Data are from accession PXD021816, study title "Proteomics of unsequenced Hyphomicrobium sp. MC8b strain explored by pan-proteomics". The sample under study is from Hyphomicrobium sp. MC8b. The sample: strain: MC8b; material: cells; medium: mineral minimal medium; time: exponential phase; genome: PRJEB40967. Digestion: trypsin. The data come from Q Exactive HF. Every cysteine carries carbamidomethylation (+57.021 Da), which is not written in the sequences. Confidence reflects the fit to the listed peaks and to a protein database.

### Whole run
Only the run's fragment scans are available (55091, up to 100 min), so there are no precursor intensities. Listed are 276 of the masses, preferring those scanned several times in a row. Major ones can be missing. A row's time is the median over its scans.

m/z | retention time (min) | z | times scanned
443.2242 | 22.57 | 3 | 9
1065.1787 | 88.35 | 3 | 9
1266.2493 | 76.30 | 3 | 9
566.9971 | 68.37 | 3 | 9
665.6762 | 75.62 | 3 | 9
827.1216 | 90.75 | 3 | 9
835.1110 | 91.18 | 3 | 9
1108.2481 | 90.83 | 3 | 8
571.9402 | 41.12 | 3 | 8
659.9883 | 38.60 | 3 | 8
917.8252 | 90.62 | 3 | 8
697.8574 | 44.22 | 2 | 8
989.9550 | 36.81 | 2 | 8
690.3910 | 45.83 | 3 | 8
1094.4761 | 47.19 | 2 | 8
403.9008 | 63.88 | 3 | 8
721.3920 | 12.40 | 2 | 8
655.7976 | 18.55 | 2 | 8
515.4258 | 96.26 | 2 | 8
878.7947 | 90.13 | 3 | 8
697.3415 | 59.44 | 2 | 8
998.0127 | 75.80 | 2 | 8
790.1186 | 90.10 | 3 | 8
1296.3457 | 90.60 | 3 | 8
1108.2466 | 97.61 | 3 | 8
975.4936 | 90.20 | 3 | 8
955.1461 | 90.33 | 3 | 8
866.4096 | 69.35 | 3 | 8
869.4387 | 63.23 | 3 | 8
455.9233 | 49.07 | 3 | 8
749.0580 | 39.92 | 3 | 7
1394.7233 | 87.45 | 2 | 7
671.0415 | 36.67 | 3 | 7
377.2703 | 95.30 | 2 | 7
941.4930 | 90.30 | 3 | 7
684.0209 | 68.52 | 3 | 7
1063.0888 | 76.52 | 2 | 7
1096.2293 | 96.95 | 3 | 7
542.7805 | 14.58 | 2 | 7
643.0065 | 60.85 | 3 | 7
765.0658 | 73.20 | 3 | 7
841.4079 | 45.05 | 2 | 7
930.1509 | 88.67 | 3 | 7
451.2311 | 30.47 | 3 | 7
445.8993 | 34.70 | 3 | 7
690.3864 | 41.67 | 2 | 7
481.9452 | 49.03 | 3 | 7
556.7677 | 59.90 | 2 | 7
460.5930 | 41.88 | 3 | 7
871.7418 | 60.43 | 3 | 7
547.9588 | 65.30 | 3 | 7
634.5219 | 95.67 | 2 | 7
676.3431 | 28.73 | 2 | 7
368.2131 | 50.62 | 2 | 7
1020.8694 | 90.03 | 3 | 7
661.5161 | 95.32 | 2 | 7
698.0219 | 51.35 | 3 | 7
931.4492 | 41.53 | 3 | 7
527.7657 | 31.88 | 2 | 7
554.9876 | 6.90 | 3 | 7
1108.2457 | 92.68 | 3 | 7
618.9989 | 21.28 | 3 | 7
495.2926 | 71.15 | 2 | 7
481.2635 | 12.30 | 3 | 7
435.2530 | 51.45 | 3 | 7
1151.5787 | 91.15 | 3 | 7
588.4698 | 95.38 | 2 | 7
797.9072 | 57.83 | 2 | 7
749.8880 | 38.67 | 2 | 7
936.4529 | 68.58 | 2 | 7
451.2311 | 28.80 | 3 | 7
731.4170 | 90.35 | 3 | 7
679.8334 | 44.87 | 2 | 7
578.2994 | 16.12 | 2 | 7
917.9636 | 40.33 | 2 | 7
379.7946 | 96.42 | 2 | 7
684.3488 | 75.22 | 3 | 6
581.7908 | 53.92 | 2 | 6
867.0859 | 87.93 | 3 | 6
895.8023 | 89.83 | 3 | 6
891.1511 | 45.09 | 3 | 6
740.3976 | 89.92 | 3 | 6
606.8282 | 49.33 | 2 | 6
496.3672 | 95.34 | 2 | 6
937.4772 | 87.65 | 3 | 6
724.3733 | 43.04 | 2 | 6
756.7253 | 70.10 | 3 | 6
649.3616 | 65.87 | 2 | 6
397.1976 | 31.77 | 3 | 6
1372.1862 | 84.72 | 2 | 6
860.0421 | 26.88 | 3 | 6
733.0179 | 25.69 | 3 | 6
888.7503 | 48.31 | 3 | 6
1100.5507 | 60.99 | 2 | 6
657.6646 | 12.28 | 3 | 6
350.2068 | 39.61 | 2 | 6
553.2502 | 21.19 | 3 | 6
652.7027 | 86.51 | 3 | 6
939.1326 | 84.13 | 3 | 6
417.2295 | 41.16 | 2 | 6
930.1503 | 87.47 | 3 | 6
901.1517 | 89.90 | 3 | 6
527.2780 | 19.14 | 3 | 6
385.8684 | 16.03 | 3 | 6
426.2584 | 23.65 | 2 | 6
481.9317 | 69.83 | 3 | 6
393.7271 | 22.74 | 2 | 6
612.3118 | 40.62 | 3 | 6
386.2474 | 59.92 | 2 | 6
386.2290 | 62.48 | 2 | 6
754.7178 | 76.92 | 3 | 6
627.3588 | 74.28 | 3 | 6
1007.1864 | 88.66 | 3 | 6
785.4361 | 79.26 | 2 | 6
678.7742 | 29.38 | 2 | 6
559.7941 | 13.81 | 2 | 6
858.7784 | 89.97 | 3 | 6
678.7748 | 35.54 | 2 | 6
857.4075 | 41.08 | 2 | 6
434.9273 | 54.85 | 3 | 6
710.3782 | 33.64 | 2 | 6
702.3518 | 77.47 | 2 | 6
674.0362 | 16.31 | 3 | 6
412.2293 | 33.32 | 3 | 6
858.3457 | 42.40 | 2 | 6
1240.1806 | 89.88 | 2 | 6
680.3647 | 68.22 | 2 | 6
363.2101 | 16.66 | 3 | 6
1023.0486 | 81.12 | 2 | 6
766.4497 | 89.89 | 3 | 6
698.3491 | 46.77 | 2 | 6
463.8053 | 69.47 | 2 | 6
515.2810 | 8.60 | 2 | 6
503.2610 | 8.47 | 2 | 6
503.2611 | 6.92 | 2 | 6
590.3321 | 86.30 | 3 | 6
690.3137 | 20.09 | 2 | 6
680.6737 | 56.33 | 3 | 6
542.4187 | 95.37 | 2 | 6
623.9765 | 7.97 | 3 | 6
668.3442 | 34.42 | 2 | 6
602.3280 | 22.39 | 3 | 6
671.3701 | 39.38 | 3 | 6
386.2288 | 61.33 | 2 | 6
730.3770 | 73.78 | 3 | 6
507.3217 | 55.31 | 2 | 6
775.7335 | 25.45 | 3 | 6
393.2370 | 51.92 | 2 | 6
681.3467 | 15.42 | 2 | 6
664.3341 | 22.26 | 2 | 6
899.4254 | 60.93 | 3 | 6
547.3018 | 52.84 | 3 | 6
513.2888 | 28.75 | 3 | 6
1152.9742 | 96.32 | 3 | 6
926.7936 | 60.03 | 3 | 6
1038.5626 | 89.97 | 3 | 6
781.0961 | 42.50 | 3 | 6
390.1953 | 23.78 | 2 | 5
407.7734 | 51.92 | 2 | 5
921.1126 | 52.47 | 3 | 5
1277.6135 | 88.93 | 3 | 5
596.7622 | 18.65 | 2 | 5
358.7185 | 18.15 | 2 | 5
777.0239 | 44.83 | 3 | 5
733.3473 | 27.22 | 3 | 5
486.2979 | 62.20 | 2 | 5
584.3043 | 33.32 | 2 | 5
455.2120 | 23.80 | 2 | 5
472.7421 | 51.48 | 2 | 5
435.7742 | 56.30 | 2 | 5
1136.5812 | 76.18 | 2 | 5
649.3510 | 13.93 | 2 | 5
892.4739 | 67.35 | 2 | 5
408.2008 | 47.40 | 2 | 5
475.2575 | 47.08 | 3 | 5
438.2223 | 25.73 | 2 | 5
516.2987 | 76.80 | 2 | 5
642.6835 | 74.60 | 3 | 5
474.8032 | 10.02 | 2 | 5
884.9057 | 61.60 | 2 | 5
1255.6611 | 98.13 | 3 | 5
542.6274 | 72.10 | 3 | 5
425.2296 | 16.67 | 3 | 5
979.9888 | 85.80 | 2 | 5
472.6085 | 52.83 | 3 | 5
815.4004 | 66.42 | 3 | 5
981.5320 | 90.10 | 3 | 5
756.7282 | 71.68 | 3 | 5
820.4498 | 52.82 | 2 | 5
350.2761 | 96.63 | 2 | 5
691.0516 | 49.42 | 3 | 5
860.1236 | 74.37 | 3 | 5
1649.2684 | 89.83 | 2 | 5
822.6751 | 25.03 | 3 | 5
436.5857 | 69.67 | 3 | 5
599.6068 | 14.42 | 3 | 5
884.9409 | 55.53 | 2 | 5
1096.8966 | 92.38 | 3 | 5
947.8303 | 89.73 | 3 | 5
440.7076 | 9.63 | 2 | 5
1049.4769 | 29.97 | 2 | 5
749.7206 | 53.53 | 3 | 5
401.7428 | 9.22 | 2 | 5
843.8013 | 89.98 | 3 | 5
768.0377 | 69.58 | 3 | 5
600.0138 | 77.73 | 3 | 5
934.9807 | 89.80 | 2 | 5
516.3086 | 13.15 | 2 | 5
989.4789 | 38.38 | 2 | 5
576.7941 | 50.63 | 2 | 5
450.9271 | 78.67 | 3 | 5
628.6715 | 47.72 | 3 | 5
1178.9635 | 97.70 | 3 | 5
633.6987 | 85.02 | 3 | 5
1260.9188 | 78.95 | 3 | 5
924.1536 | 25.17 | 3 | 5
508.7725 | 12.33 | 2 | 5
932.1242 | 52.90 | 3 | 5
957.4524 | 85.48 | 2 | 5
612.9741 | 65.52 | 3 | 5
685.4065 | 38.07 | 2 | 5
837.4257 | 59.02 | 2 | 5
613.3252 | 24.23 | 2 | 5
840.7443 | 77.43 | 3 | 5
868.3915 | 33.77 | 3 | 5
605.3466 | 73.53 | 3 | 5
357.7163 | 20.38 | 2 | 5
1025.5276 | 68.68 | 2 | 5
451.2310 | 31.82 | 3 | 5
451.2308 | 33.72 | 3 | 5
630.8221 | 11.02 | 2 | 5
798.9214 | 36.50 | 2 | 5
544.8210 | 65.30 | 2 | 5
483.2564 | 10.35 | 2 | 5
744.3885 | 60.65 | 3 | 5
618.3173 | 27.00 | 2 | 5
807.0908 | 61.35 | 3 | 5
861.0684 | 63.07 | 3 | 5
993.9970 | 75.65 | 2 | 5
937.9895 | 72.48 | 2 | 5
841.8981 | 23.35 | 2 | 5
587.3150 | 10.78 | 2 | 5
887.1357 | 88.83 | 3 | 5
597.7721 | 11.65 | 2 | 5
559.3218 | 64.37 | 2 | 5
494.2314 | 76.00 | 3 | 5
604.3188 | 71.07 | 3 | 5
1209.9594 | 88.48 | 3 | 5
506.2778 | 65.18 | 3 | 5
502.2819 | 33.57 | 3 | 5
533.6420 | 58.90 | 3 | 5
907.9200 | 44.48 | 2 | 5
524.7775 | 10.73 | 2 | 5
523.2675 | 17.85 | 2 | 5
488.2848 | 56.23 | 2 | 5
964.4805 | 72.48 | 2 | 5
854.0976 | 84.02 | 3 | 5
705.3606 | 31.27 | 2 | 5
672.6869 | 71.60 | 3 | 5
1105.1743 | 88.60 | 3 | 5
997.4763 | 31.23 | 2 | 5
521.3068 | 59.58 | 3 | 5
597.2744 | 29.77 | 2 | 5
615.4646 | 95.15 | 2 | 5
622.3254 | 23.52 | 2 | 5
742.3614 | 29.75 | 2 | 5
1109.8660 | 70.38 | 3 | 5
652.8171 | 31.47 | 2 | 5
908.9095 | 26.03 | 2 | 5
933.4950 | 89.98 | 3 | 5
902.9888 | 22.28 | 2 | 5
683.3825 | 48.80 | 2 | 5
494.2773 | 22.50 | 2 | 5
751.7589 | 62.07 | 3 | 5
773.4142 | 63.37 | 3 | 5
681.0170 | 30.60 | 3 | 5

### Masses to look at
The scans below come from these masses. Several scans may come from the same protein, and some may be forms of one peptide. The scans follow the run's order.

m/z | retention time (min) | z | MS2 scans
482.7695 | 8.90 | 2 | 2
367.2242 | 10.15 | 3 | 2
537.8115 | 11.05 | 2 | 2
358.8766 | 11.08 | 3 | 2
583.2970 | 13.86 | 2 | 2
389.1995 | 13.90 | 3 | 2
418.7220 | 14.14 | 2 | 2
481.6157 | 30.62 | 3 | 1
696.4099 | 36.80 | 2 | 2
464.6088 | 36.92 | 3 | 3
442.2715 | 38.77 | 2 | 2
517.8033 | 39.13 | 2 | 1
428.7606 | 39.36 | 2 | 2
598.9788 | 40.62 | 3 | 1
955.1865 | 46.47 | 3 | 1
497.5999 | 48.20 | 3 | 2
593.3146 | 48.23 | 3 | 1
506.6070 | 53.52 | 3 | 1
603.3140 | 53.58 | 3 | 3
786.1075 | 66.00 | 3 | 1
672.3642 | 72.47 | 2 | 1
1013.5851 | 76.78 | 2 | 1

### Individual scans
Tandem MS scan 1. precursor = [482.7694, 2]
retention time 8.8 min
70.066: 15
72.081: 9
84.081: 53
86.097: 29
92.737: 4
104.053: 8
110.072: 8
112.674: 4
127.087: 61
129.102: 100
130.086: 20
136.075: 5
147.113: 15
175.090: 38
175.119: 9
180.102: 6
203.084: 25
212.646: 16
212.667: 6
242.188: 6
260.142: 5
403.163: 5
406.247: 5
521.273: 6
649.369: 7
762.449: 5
Putative IDs:
#1 AMLKDMKK	0.95
Source protein: Alanine dehydrogenase (HYPDE_32958, N0B419, Hyphomicrobium denitrificans)
Fragment assignments:
129.102: y1-H2O
84.081: Imm-K-NH3
175.090: a2
86.097: Imm-L/I
203.084: b2
130.086: y1-NH3
147.113: y1
104.053: Imm-M
649.369: y5
521.273: y4
762.449: y6
406.247: y3

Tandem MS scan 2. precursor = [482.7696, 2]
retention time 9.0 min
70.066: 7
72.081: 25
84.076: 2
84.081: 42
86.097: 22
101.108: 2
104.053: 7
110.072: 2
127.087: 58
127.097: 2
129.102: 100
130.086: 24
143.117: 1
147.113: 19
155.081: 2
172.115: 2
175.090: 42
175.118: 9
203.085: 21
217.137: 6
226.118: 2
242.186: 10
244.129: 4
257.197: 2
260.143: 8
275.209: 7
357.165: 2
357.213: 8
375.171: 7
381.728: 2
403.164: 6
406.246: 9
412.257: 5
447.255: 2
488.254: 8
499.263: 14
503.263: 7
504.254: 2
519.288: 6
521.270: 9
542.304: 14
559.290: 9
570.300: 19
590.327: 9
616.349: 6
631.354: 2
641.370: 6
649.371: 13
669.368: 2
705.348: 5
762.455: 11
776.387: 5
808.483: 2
The same precursor as scan 1 and at about the same time. Recurring here: scan 1's b2, y1, y3, y4, y5 and y6.
Putative IDs:
#1 AMLKDMKK	0.99
Source protein: Alanine dehydrogenase (HYPDE_32958, N0B419, Hyphomicrobium denitrificans)
Fragment assignments:
129.102: y1-H2O
84.081: Imm-K-NH3
175.090: a2
130.086: y1-NH3
86.097: Imm-L/I
203.085: b2
147.113: y1
649.371: y5
762.455: y6
521.270: y4
559.290: b5
406.246: y3
357.213: internal-LKD
488.254: internal-MLKD
104.053: Imm-M
503.263: y4-H2O
275.209: y2
375.171: internal-KDM
101.108: Imm-K
381.728: y6 2+
257.197: y2-H2O
447.255: y7 2+
631.354: y5-H2O
504.254: y4-NH3

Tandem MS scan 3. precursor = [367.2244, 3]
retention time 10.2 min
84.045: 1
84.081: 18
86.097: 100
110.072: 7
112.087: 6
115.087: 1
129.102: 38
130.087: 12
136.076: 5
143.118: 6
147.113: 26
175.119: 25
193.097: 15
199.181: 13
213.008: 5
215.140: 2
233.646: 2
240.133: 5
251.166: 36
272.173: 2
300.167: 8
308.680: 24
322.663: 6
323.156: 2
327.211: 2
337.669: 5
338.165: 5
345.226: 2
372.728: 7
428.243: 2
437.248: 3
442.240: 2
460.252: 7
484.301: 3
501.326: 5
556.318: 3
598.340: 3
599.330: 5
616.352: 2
Putative IDs:
#1 IIEKN[+0.9840]GIRR	0.99
Source protein: a variant or close relative of Small ribosomal subunit protein uS15 (rpsO, N0BCP3, Hyphomicrobium denitrificans)
Fragment assignments:
86.097: Imm-L/I
251.166: y4 2+
175.119: y1
308.680: y5 2+
84.081: Imm-K-NH3
199.181: a2
300.167: y5-NH3 2+
372.728: y6 2+
112.087: Imm-R-NH3
501.326: y4
484.301: y4-NH3
437.248: y7 2+
428.243: y7-H2O 2+
327.211: internal-GIR
616.352: y5
442.240: internal-N[+0.9840]GIR
84.045: Imm-E-H2O

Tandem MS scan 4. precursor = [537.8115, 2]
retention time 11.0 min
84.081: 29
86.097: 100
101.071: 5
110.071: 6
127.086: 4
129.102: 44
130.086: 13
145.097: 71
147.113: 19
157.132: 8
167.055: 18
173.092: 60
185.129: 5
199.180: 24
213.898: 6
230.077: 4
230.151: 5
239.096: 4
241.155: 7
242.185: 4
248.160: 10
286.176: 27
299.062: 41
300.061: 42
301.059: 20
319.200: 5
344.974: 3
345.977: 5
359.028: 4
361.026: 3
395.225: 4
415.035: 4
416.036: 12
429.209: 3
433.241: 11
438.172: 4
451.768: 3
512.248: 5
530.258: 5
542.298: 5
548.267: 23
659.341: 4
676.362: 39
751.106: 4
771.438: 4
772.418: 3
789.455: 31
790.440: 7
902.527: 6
Putative IDs:
#1 TAIIKDNATK	0.99
Source protein: Small ribosomal subunit protein uS15 (rpsO, N0BCP3, Hyphomicrobium denitrificans)
Fragment assignments:
86.097: Imm-L/I
145.097: a2
173.092: b2
129.102: y1-H2O
676.362: y6
789.455: y7
84.081: Imm-K-NH3
286.176: b3
548.267: y5
147.113: y1
130.086: y1-NH3
433.241: y4
248.160: y2
157.132: internal-AI-CO
902.527: y8
185.129: internal-AI
319.200: y3
530.258: y5-H2O
230.151: y2-H2O
659.341: y6-NH3
771.438: y7-H2O
242.185: internal-IK
230.077: internal-DN
395.225: y7 2+
772.418: y7-NH3
429.209: internal-KDNA
451.768: y8 2+

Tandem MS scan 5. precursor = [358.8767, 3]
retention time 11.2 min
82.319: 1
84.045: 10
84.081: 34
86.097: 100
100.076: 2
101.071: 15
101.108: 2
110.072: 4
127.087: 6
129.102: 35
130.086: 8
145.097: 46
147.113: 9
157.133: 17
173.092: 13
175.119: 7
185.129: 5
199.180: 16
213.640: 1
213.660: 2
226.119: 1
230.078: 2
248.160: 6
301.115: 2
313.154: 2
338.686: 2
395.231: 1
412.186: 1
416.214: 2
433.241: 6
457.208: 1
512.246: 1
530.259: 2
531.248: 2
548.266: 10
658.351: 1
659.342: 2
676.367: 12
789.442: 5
The same neutral mass as scan 4, at another charge and at about the same time. The peaks in common include scan 4's b2, y1, y2, y4, y5, y6, y7 and y7 2+.
Putative IDs:
#1 TAIIKDNATK	0.99
Source protein: Small ribosomal subunit protein uS15 (rpsO, N0BCP3, Hyphomicrobium denitrificans)
Fragment assignments:
86.097: Imm-L/I
145.097: a2
129.102: y1-H2O
84.081: Imm-K-NH3
157.133: internal-AI-CO
173.092: b2
676.367: y6
548.266: y5
147.113: y1
130.086: y1-NH3
248.160: y2
433.241: y4
789.442: y7
185.129: internal-AI
301.115: internal-DNA
230.078: internal-DN
416.214: y4-NH3
338.686: y6 2+
101.108: Imm-K
530.259: y5-H2O
659.342: y6-NH3
531.248: y5-NH3
395.231: y7 2+
658.351: y6-H2O

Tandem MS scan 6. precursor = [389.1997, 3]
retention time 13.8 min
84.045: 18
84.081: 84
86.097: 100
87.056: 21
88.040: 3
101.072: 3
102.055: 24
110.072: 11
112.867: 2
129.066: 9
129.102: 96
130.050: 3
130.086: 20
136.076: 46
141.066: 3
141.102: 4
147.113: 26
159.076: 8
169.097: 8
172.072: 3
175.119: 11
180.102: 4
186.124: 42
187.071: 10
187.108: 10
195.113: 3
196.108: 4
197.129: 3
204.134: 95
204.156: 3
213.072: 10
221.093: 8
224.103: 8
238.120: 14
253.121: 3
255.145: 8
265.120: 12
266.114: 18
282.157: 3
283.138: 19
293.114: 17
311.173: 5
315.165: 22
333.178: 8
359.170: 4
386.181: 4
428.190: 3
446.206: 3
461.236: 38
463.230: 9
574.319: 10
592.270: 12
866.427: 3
Putative IDs:
#1 NGKYELAGEGK	0.99
Fragment assignments:
86.097: Imm-L/I
129.102: y1-H2O
204.134: y2
84.081: Imm-K-NH3
136.076: Imm-Y
186.124: y2-H2O
461.236: y5
147.113: y1
102.055: Imm-E
315.165: y3-H2O
87.056: a1
130.086: y1-NH3
283.138: b3-NH3
84.045: Imm-E-H2O
293.114: internal-YE
592.270: b5
265.120: internal-YE-CO
187.108: y2-NH3
187.071: internal-GE
574.319: y6
129.066: internal-AG
463.230: b4
159.076: internal-GE-CO
333.178: y3
866.427: y8
282.157: b3-H2O
446.206: b4-NH3
101.072: internal-AG-CO
172.072: b2

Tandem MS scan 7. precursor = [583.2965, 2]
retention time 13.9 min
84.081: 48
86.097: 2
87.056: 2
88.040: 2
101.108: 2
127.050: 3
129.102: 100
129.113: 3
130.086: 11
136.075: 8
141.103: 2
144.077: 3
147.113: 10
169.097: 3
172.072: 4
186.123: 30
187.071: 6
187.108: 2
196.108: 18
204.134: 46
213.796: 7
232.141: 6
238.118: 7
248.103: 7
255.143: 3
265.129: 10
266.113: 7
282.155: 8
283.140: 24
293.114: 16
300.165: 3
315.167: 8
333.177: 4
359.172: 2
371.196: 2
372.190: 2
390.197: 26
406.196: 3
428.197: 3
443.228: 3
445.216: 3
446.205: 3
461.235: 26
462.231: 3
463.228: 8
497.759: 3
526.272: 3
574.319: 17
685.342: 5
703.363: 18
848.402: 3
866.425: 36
Same neutral mass as scan 6, at another charge and at about the same time. Shared peaks include that scan's b2, b4, y1, y2, y3, y5, y6 and y8.
Putative IDs:
#1 NGKYELAGEGK	0.99
Fragment assignments:
129.102: y1-H2O
84.081: Imm-K-NH3
204.134: y2
866.425: y8
186.123: y2-H2O
461.235: y5
390.197: y4
283.140: b3-NH3
703.363: y7
574.319: y6
293.114: internal-YE
130.086: y1-NH3
147.113: y1
136.075: Imm-Y
463.228: b4
282.155: b3-H2O
315.167: y3-H2O
187.071: internal-GE
333.177: y3
172.072: b2
144.077: a2
446.205: b4-NH3
526.272: y10 2+
406.196: internal-YEL
497.759: y9 2+
300.165: b3
445.216: b4-H2O
443.228: y5-H2O
86.097: Imm-L/I
87.056: a1
101.108: Imm-K
372.190: y4-H2O
187.108: y2-NH3

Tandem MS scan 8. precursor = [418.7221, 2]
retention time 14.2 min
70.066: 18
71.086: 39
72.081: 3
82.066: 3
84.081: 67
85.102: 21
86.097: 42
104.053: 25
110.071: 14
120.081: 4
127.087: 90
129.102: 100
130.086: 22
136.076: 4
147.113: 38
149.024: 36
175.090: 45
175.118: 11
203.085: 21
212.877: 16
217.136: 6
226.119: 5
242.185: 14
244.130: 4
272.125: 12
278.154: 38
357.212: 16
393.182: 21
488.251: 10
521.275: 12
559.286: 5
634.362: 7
Relative to scan 1, the neutral mass is about 128.09 Da lighter. The peaks in common include that scan's b2 and y1. Shifted by that mass: that scan's y3 to 278.154 (y2 here), y4 to 393.182 (y3 here), y5 to 521.275 (y4 here), y6 to 634.362 (y5 here).
Putative IDs:
#1 AMLKDMK	0.99
Source protein: Alanine dehydrogenase (HYPDE_32958, N0B419, Hyphomicrobium denitrificans)
Fragment assignments:
129.102: y1-H2O
84.081: Imm-K-NH3
175.090: a2
86.097: Imm-L/I
147.113: y1
278.154: y2
104.053: Imm-M
130.086: y1-NH3
203.085: b2
393.182: y3
357.212: internal-LKD
521.275: y4
488.251: internal-MLKD
634.362: y5
559.286: b5

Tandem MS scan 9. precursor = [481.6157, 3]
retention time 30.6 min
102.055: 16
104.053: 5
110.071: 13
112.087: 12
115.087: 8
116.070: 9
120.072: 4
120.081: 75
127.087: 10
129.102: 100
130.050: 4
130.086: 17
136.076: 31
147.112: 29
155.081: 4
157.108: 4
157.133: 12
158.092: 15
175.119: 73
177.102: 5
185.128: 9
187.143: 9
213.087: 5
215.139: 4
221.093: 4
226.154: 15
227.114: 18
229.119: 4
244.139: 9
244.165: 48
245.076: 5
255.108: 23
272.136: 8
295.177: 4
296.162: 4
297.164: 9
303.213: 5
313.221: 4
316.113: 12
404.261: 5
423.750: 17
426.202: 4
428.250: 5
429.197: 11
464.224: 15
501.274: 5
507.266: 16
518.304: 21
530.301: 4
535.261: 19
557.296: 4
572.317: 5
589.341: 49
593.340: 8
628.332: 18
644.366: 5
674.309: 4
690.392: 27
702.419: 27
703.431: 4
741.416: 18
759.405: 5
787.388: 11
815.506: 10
Putative IDs:
#1 KALDEALLANTKR	0.99
Source protein: Membrane fusion protein, multidrug efflux system (SAMN04488557_1946, A0A1I7NFC2, Hyphomicrobium facile)
Fragment assignments:
175.119: y1
589.341: y5
702.419: y6
518.304: y4
628.332: b6
741.416: b7
102.055: Imm-E
158.092: y1-NH3
112.087: Imm-R-NH3
316.113: internal-DEA
429.197: internal-ALDE
815.506: y7
572.317: y5-NH3
404.261: y3
501.274: y4-NH3
303.213: y2
428.250: b4
557.296: b5
157.108: y1-H2O
295.177: y5 2+
313.221: b3

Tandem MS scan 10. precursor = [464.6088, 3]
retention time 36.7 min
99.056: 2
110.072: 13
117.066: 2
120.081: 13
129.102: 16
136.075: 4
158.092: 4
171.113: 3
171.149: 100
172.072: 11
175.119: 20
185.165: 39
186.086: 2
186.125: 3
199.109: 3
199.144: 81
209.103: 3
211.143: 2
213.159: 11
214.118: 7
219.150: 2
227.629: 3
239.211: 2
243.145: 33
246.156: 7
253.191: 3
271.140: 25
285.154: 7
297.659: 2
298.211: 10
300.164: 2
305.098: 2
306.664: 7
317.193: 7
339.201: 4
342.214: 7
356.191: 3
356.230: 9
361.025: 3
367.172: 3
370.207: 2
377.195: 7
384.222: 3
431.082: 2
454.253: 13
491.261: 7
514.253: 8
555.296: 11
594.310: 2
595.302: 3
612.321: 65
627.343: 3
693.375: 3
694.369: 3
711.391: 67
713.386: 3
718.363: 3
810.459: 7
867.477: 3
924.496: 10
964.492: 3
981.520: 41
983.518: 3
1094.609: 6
Putative IDs:
#1 VVVLGGGVVGTHAAR	0.99
Source protein: Alanine dehydrogenase (HYPDE_32958, N0B419, Hyphomicrobium denitrificans)
Fragment assignments:
171.149: a2
199.144: b2
711.391: y7
612.321: y6
981.520: y11
185.165: internal-VL-CO
271.140: internal-GGGV
175.119: y1
110.072: Imm-H
454.253: y4
213.159: internal-VL
172.072: internal-GGG
555.296: y5
924.496: y10
298.211: b3
214.118: internal-GGV
285.154: internal-LGGG
306.664: y6 2+
246.156: y2
317.193: y3
491.261: y11 2+
810.459: y8
1094.609: y12
158.092: y1-NH3
209.103: internal-HA
693.375: y7-H2O
867.477: y9
694.369: y7-NH3
964.492: y11-NH3
367.172: internal-GTHA
171.113: internal-LG
227.629: y4 2+
594.310: y6-H2O
300.164: y3-NH3
297.659: y6-H2O 2+

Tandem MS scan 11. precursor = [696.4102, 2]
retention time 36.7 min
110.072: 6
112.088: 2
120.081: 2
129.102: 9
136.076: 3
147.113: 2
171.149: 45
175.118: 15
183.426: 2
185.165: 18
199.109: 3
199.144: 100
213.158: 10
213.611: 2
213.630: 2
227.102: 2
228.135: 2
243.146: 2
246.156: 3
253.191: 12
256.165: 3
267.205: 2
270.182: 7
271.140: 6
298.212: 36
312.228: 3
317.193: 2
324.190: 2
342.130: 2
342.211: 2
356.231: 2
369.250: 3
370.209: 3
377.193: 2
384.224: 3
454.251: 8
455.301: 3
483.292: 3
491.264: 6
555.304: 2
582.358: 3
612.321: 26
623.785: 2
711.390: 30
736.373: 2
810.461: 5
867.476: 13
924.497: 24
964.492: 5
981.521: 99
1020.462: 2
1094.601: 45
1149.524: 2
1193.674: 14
Same neutral mass as scan 10, in a different charge state and at about the same time. Recurring here: scan 10's y6, y7, y8, y9, y10, y11, y11 2+ and y12.
Putative IDs:
#1 VVVLGGGVVGTHAAR	0.99
Source protein: Alanine dehydrogenase (HYPDE_32958, N0B419, Hyphomicrobium denitrificans)
Fragment assignments:
199.144: b2
981.521: y11
1094.601: y12
171.149: a2
298.212: b3
711.390: y7
612.321: y6
924.497: y10
185.165: internal-VL-CO
175.118: y1
1193.674: y13
867.476: y9
213.158: internal-VL
454.251: y4
270.182: internal-VLG
110.072: Imm-H
271.140: internal-GGGV
491.264: y11 2+
810.461: y8
964.492: y11-NH3
369.250: internal-VVLG
246.156: y2
312.228: internal-VVL
582.358: b7
256.165: internal-GVV
317.193: y3
555.304: y5
228.135: internal-LGG
112.088: Imm-R-NH3

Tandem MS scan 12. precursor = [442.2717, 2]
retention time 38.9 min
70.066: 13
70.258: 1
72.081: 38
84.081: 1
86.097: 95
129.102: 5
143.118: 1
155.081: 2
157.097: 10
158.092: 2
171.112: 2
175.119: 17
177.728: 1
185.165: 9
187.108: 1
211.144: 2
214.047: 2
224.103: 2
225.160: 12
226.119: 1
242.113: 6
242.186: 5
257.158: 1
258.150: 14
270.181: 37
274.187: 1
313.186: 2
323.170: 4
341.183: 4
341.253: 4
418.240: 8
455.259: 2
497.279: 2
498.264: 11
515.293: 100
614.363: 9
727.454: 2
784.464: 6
Putative IDs:
#1 VGLVPGSVR	0.99
Source protein: Alanine dehydrogenase (HYPDE_32958, N0B419, Hyphomicrobium denitrificans)
Fragment assignments:
515.293: y5
86.097: Imm-L/I
72.081: Imm-V
270.181: b3
175.119: y1
258.150: y5 2+
70.066: Imm-P
498.264: y5-NH3
157.097: b2
614.363: y6
418.240: y4
784.464: y8
242.113: internal-PGS
129.102: a2
242.186: a3
341.183: internal-VPGS
158.092: y1-NH3
171.112: internal-GL
224.103: internal-PGS-H2O
497.279: y5-H2O
155.081: internal-PG
257.158: y2-NH3
274.187: y2
187.108: internal-SV
143.118: internal-GL-CO

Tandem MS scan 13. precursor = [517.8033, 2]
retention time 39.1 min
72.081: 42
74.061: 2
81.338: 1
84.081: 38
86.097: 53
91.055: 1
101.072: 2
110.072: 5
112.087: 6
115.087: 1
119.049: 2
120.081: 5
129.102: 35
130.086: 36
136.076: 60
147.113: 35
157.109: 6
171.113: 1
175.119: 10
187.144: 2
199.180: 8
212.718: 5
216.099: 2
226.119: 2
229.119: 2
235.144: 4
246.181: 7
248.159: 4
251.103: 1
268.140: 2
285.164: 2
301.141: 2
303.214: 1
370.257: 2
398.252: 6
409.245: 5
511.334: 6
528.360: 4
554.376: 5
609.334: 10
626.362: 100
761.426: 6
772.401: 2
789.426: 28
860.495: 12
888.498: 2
Putative IDs:
#1 RQLLDYVK	0.99
Source protein: Small ribosomal subunit protein uS15 (rpsO, N0BCP3, Hyphomicrobium denitrificans)
Fragment assignments:
626.362: b5
136.076: Imm-Y
86.097: Imm-L/I
72.081: Imm-V
84.081: Imm-K-NH3
130.086: y1-NH3
147.113: y1
129.102: y1-H2O
789.426: b6
860.495: y7-H2O
609.334: b5-NH3
246.181: y2
398.252: b3
761.426: a6
112.087: Imm-R-NH3
511.334: b4
409.245: y3
888.498: b7
772.401: b6-NH3
101.072: Imm-Q
285.164: b2
229.119: internal-LD
268.140: b2-NH3
370.257: a3

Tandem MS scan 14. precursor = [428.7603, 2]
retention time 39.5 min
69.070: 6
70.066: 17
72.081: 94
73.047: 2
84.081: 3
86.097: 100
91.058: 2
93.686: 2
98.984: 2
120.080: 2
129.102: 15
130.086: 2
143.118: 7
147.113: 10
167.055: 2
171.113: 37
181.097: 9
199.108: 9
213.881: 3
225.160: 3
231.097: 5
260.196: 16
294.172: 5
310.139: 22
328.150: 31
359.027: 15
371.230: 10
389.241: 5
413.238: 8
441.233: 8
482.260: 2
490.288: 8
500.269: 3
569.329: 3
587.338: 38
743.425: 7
Putative IDs:
#1 IGVPTEIK	0.99
Source protein: Alanine dehydrogenase (HYPDE_32958, N0B419, Hyphomicrobium denitrificans)
Fragment assignments:
86.097: Imm-L/I
72.081: Imm-V
587.338: y5
171.113: b2
328.150: internal-PTE
310.139: internal-PTE-H2O
70.066: Imm-P
260.196: y2
129.102: y1-H2O
371.230: y3-H2O
147.113: y1
199.108: internal-PT
181.097: internal-PT-H2O
490.288: y4
441.233: internal-PTEI
143.118: a2
743.425: y7
389.241: y3
294.172: y5 2+
231.097: internal-TE
84.081: Imm-K-NH3
569.329: y5-H2O
130.086: y1-NH3

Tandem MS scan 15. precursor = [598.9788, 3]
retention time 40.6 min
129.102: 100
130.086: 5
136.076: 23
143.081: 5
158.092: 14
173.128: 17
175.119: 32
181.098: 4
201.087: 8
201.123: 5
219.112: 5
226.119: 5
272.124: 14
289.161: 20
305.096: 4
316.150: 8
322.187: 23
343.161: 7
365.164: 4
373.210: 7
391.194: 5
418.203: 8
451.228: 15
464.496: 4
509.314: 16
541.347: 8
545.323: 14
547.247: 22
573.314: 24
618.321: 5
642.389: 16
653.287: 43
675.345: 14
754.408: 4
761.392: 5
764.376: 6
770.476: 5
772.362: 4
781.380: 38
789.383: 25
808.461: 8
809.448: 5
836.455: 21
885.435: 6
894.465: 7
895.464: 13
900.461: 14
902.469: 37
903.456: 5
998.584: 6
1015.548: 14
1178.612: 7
Putative IDs:
#1 M[+15.9949]RIGVPTEIKSDEFR via the M+1 peak	0.99
Source protein: Alanine dehydrogenase (HYPDE_32958, N0B419, Hyphomicrobium denitrificans)
Fragment assignments:
653.287: y5
781.380: y6
175.119: y1
573.314: b5
322.187: y2
836.455: b8-CH4SO
509.314: b5-CH4SO
451.228: y3
158.092: y1-NH3
545.323: a5
900.461: b8
895.464: y7 13C
894.465: y7
226.119: y3 2+
391.194: y6 2+

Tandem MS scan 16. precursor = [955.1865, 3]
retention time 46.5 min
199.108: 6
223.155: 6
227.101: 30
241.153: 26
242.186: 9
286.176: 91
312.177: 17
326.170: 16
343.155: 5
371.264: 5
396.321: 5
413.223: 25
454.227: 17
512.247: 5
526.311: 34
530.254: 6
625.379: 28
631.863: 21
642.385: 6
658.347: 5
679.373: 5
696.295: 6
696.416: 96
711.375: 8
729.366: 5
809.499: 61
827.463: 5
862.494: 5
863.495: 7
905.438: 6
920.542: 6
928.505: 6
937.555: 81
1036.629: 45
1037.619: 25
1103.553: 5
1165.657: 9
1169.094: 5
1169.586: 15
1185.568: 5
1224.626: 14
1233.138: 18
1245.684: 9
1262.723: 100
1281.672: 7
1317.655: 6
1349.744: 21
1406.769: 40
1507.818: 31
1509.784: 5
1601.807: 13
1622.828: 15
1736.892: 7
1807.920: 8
Putative IDs:
#1 TAIIKDNATKANDTGSPEVQIAVLTHR	0.90
Source protein: Small ribosomal subunit protein uS15 (rpsO, N0BCP3, Hyphomicrobium denitrificans)
Fragment assignments:
1262.723: y11
696.416: y6
286.176: b3
937.555: y8
809.499: y7
1036.629: y9
1406.769: y13
526.311: y4
1507.818: y14
227.101: internal-PE
625.379: y5
413.223: y3
631.863: y11 2+
1349.744: y12
1233.138: y23 2+
454.227: internal-PEVQ
312.177: y2
326.170: internal-PEV
1622.828: y15
1224.626: y23-NH3 2+
1601.807: b16
1245.684: y11-NH3
1165.657: y10
242.186: internal-IK
1807.920: y17
1736.892: y16
928.505: b9
920.542: y8-NH3
199.108: internal-PE-CO
642.385: b6
905.438: b18-H2O 2+
1169.094: y22 2+
827.463: b8

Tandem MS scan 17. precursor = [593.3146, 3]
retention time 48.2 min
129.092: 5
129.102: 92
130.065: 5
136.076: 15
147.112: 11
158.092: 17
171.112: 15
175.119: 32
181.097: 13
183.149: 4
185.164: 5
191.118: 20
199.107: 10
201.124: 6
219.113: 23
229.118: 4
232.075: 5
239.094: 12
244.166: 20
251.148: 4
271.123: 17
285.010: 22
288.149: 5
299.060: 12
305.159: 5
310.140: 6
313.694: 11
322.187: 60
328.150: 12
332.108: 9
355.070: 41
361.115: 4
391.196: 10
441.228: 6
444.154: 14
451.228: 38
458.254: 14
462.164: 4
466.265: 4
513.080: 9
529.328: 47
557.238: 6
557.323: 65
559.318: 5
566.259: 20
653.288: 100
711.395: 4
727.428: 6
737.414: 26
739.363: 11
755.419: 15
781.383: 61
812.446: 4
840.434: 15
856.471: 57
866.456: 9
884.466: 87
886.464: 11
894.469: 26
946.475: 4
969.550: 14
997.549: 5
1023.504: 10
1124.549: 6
Putative IDs:
#1 MRIGVPTEIKSDEFR	0.99
Source protein: Alanine dehydrogenase (HYPDE_32958, N0B419, Hyphomicrobium denitrificans)
Fragment assignments:
653.288: y5
884.466: b8
557.323: b5
781.383: y6
322.187: y2
856.471: a8
529.328: a5
451.228: y3
175.119: y1
737.414: b7-H2O
894.469: y7
566.259: y4
271.123: b2-NH3
158.092: y1-NH3
171.112: internal-IG
755.419: b7
458.254: b4
969.550: a9
181.097: internal-PT-H2O
328.150: internal-PTE
199.107: internal-PT
1023.504: y8
391.196: y6 2+
866.456: b8-H2O
332.108: internal-SDE
727.428: a7
1124.549: y9
441.228: b4-NH3
310.140: internal-PTE-H2O
305.159: y2-NH3
288.149: b2
997.549: b9

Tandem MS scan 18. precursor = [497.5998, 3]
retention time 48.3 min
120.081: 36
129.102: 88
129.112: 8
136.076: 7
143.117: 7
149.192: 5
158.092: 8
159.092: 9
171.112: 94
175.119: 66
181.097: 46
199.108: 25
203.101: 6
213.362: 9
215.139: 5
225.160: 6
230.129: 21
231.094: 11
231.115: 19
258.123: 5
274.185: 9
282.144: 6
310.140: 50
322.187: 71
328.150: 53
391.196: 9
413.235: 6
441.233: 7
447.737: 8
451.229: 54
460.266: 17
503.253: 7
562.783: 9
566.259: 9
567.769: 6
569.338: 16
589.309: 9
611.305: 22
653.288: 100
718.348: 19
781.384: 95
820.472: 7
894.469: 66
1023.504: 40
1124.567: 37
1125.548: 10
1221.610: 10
Against scan 17, the neutral mass is about 287.14 Da lighter. Recurring here: that scan's y3, y4, y5, y6, y6 2+, y7, y8 and y9. Shifted by that mass: scan 17's b4 to 171.112 (b2 here).
Putative IDs:
#1 IGVPTEIKSDEFR	0.99
Source protein: Alanine dehydrogenase (HYPDE_32958, N0B419, Hyphomicrobium denitrificans)
Fragment assignments:
653.288: y5
781.384: y6
171.112: b2
322.187: y2
894.469: y7
175.119: y1
451.229: y3
328.150: internal-PTE
310.140: internal-PTE-H2O
181.097: internal-PT-H2O
1023.504: y8
1124.567: y9
120.081: Imm-F
199.108: internal-PT
611.305: y10 2+
1221.610: y10
566.259: y4
562.783: y9 2+
391.196: y6 2+
158.092: y1-NH3
447.737: y7 2+
129.112: Imm-R
143.117: a2
441.233: internal-PTEI
503.253: y8-H2O 2+

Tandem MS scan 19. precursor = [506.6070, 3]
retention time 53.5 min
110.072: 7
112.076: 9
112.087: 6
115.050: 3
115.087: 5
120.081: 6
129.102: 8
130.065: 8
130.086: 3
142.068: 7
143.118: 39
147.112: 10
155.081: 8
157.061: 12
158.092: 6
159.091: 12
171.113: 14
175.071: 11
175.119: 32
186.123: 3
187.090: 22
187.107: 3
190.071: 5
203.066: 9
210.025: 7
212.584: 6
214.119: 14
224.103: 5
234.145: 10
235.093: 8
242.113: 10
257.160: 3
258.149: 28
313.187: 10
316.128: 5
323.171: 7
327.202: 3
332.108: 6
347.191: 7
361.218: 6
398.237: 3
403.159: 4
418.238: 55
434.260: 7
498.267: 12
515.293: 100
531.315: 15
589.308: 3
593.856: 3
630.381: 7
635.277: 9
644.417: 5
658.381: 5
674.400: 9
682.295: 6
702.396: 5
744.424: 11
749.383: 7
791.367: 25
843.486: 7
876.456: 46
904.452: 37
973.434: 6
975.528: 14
Relative to scan 12, the neutral mass is about 634.27 Da heavier. The peaks in common include scan 12's y1, y4, y5 and y5 2+. Moved by the same mass: that scan's b2 to 791.367 (b7 here), b3 to 904.452 (b8 here).
Putative IDs:
#1 SDEFRVGLVPGSVR	0.99
Source protein: Alanine dehydrogenase (HYPDE_32958, N0B419, Hyphomicrobium denitrificans)
Fragment assignments:
515.293: y5
418.238: y4
876.456: a8
143.118: internal-GL-CO
904.452: b8
175.119: y1
258.149: y5 2+
791.367: b7
171.113: internal-GL
498.267: y5-NH3
175.071: a2
242.113: internal-PGS
635.277: b5
203.066: b2
155.081: internal-PG
112.087: Imm-R-NH3
120.081: Imm-F
158.092: y1-NH3
332.108: b3
361.218: y3
224.103: internal-PGS-H2O
658.381: y12 2+
187.107: internal-SV
257.160: y2-NH3
593.856: y11 2+

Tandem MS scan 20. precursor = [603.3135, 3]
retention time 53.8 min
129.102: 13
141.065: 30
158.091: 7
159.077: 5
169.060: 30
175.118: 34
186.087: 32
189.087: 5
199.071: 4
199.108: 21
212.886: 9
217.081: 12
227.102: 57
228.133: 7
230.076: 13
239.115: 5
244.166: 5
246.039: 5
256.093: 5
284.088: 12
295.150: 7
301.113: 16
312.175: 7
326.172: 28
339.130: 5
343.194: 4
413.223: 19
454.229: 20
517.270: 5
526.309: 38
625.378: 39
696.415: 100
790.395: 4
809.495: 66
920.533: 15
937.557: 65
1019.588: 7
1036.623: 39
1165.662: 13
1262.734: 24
Against scan 16, the neutral mass is about 1055.62 Da lighter. Recurring here: scan 16's y4, y5, y6, y7, y8, y9, y10 and y11.
Putative IDs:
#1 ANDTGSPEVQIAVLTHR	0.99
Source protein: Small ribosomal subunit protein uS15 (rpsO, N0BCP3, Hyphomicrobium denitrificans)
Fragment assignments:
696.415: y6
809.495: y7
937.557: y8
227.102: internal-PE
625.378: y5
1036.623: y9
526.309: y4
175.118: y1
186.087: b2
169.060: b2-NH3
141.065: internal-TG-H2O
326.172: internal-PEV
1262.734: y11
199.108: internal-PE-CO
454.229: internal-PEVQ
413.223: y3
301.113: b3
920.533: y8-NH3
230.076: internal-ND
1165.662: y10
217.081: internal-DT
284.088: b3-NH3
158.091: a2
312.175: y2
295.150: y2-NH3
1019.588: y9-NH3
228.133: internal-VQ
189.087: internal-DT-CO
159.077: internal-TG
239.115: internal-TH
199.071: internal-DT-H2O

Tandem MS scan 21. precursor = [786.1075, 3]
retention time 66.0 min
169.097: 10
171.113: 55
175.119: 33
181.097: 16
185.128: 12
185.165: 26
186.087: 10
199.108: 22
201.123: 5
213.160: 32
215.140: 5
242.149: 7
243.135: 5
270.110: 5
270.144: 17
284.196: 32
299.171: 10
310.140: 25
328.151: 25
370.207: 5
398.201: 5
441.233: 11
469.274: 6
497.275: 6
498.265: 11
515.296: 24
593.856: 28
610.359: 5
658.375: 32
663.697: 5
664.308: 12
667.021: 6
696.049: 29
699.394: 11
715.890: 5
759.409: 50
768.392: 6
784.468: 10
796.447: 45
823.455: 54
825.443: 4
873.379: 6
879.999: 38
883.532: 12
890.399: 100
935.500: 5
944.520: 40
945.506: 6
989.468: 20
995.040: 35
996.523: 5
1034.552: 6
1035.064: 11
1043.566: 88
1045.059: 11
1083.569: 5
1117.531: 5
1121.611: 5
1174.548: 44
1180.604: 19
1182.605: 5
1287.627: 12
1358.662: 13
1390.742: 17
Putative IDs:
#1 IGVPTEIKSDEFRVGLVPGSVR via the M+1 peak	0.99
Source protein: Alanine dehydrogenase (HYPDE_32958, N0B419, Hyphomicrobium denitrificans)
Fragment assignments:
1043.566: y19 2+
171.113: b2
823.455: y15 2+
759.409: y14 2+
944.520: y17 2+
879.999: y16 2+
995.040: y18 2+
175.119: y1
658.375: y12 2+
213.160: internal-LV
696.049: y19 3+
593.856: y11 2+
185.165: internal-LV-CO
328.151: internal-PTE
310.140: internal-PTE-H2O
515.296: y5
199.108: internal-PT
181.097: internal-PT-H2O
883.532: y9
1035.064: y19-NH3 2+
498.265: y5-NH3
441.233: internal-PTEI
784.468: y8
299.171: y6-NH3 2+
215.140: internal-EI-CO
1121.611: y21 2+
243.135: internal-EI
715.890: y13 2+

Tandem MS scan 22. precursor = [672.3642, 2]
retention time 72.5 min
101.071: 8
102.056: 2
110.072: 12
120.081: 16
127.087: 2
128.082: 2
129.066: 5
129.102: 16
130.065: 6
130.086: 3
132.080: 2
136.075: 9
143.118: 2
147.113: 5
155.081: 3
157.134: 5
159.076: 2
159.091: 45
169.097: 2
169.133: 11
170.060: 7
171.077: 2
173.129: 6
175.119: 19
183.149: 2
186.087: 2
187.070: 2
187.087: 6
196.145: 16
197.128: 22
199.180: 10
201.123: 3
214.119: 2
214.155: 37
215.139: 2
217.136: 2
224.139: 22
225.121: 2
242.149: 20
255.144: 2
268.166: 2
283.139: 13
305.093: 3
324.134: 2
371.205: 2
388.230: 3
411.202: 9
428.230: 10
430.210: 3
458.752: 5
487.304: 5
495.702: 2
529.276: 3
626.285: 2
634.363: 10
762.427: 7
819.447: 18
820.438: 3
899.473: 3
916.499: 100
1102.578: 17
Putative IDs:
#1 QLWPGQFVNVR	0.99
Source protein: Membrane fusion protein, multidrug efflux system (SAMN04488557_1946, A0A1I7NFC2, Hyphomicrobium facile)
Fragment assignments:
916.499: y8
159.091: Imm-W
214.155: a2
224.139: b2-H2O
242.149: b2
175.119: y1
819.447: y7
1102.578: y9
120.081: Imm-F
283.139: internal-PGQ
634.363: y5
428.230: b3
411.202: b3-NH3
101.071: a1
762.427: y6
458.752: y8 2+
487.304: y4
899.473: y8-NH3
430.210: internal-PGQF
155.081: internal-PG
529.276: internal-PGQFV
388.230: y3
127.087: internal-PG-CO
214.119: internal-VN
371.205: y3-NH3
186.087: internal-GQ
225.121: b2-NH3

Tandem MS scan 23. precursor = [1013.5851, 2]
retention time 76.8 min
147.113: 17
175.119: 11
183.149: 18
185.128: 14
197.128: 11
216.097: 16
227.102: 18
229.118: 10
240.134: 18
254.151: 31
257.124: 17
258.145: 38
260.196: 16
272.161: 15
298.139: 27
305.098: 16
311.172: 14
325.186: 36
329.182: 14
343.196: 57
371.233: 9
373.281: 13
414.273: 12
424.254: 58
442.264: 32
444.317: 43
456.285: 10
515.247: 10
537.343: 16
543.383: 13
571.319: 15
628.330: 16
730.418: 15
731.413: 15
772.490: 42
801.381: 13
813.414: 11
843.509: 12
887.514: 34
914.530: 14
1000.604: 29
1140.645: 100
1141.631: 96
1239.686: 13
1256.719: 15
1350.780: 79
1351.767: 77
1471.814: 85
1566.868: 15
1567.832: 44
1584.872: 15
Putative IDs: unidentified

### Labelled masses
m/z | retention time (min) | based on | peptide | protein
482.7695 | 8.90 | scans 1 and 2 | AMLKDMKK | Alanine dehydrogenase (N0B419)
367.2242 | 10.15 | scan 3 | IIEKN[+0.9840]GIRR | a variant or close relative of rpsO
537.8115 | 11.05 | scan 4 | TAIIKDNATK | rpsO
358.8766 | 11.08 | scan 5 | TAIIKDNATK | rpsO
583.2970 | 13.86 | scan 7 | NGKYELAGEGK | -
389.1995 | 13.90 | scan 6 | NGKYELAGEGK | -
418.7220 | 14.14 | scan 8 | AMLKDMK | Alanine dehydrogenase (N0B419)
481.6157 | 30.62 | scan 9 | KALDEALLANTKR | Membrane fusion protein, multidrug efflux system (A0A1I7NFC2)
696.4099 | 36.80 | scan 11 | VVVLGGGVVGTHAAR | Alanine dehydrogenase (N0B419)
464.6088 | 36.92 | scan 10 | VVVLGGGVVGTHAAR | Alanine dehydrogenase (N0B419)
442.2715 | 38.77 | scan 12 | VGLVPGSVR | Alanine dehydrogenase (N0B419)
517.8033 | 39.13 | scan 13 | RQLLDYVK | rpsO
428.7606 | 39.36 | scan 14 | IGVPTEIK | Alanine dehydrogenase (N0B419)
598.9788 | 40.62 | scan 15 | M[+15.9949]RIGVPTEIKSDEFR via the M+1 peak | Alanine dehydrogenase (N0B419)
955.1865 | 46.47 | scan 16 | TAIIKDNATKANDTGSPEVQIAVLTHR | rpsO
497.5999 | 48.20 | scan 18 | IGVPTEIKSDEFR | Alanine dehydrogenase (N0B419)
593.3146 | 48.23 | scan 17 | MRIGVPTEIKSDEFR | Alanine dehydrogenase (N0B419)
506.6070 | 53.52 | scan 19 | SDEFRVGLVPGSVR | Alanine dehydrogenase (N0B419)
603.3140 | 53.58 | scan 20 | ANDTGSPEVQIAVLTHR | rpsO
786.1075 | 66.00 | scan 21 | IGVPTEIKSDEFRVGLVPGSVR via the M+1 peak | Alanine dehydrogenase (N0B419)
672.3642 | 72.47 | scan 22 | QLWPGQFVNVR | Membrane fusion protein, multidrug efflux system (A0A1I7NFC2)
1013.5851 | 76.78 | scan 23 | unassigned | -

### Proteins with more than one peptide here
- Scans 1, 2, 8, 10, 11, 12, 14, 15, 17, 18, 19 and 21: 9 peptides of Alanine dehydrogenase (HYPDE_32958, N0B419, Hyphomicrobium denitrificans). These scans cover residues 1-24, 171-185 and 253-260 of its 374 residues.
- Scans 3, 4, 5, 13, 16 and 20: 5 peptides of Small ribosomal subunit protein uS15 (rpsO, N0BCP3, Hyphomicrobium denitrificans) or of its close relatives.
- Scans 9 and 22: 2 peptides of Membrane fusion protein, multidrug efflux system (SAMN04488557_1946, A0A1I7NFC2, Hyphomicrobium facile). These scans cover residues 112-124 and 278-288 of its 445 residues.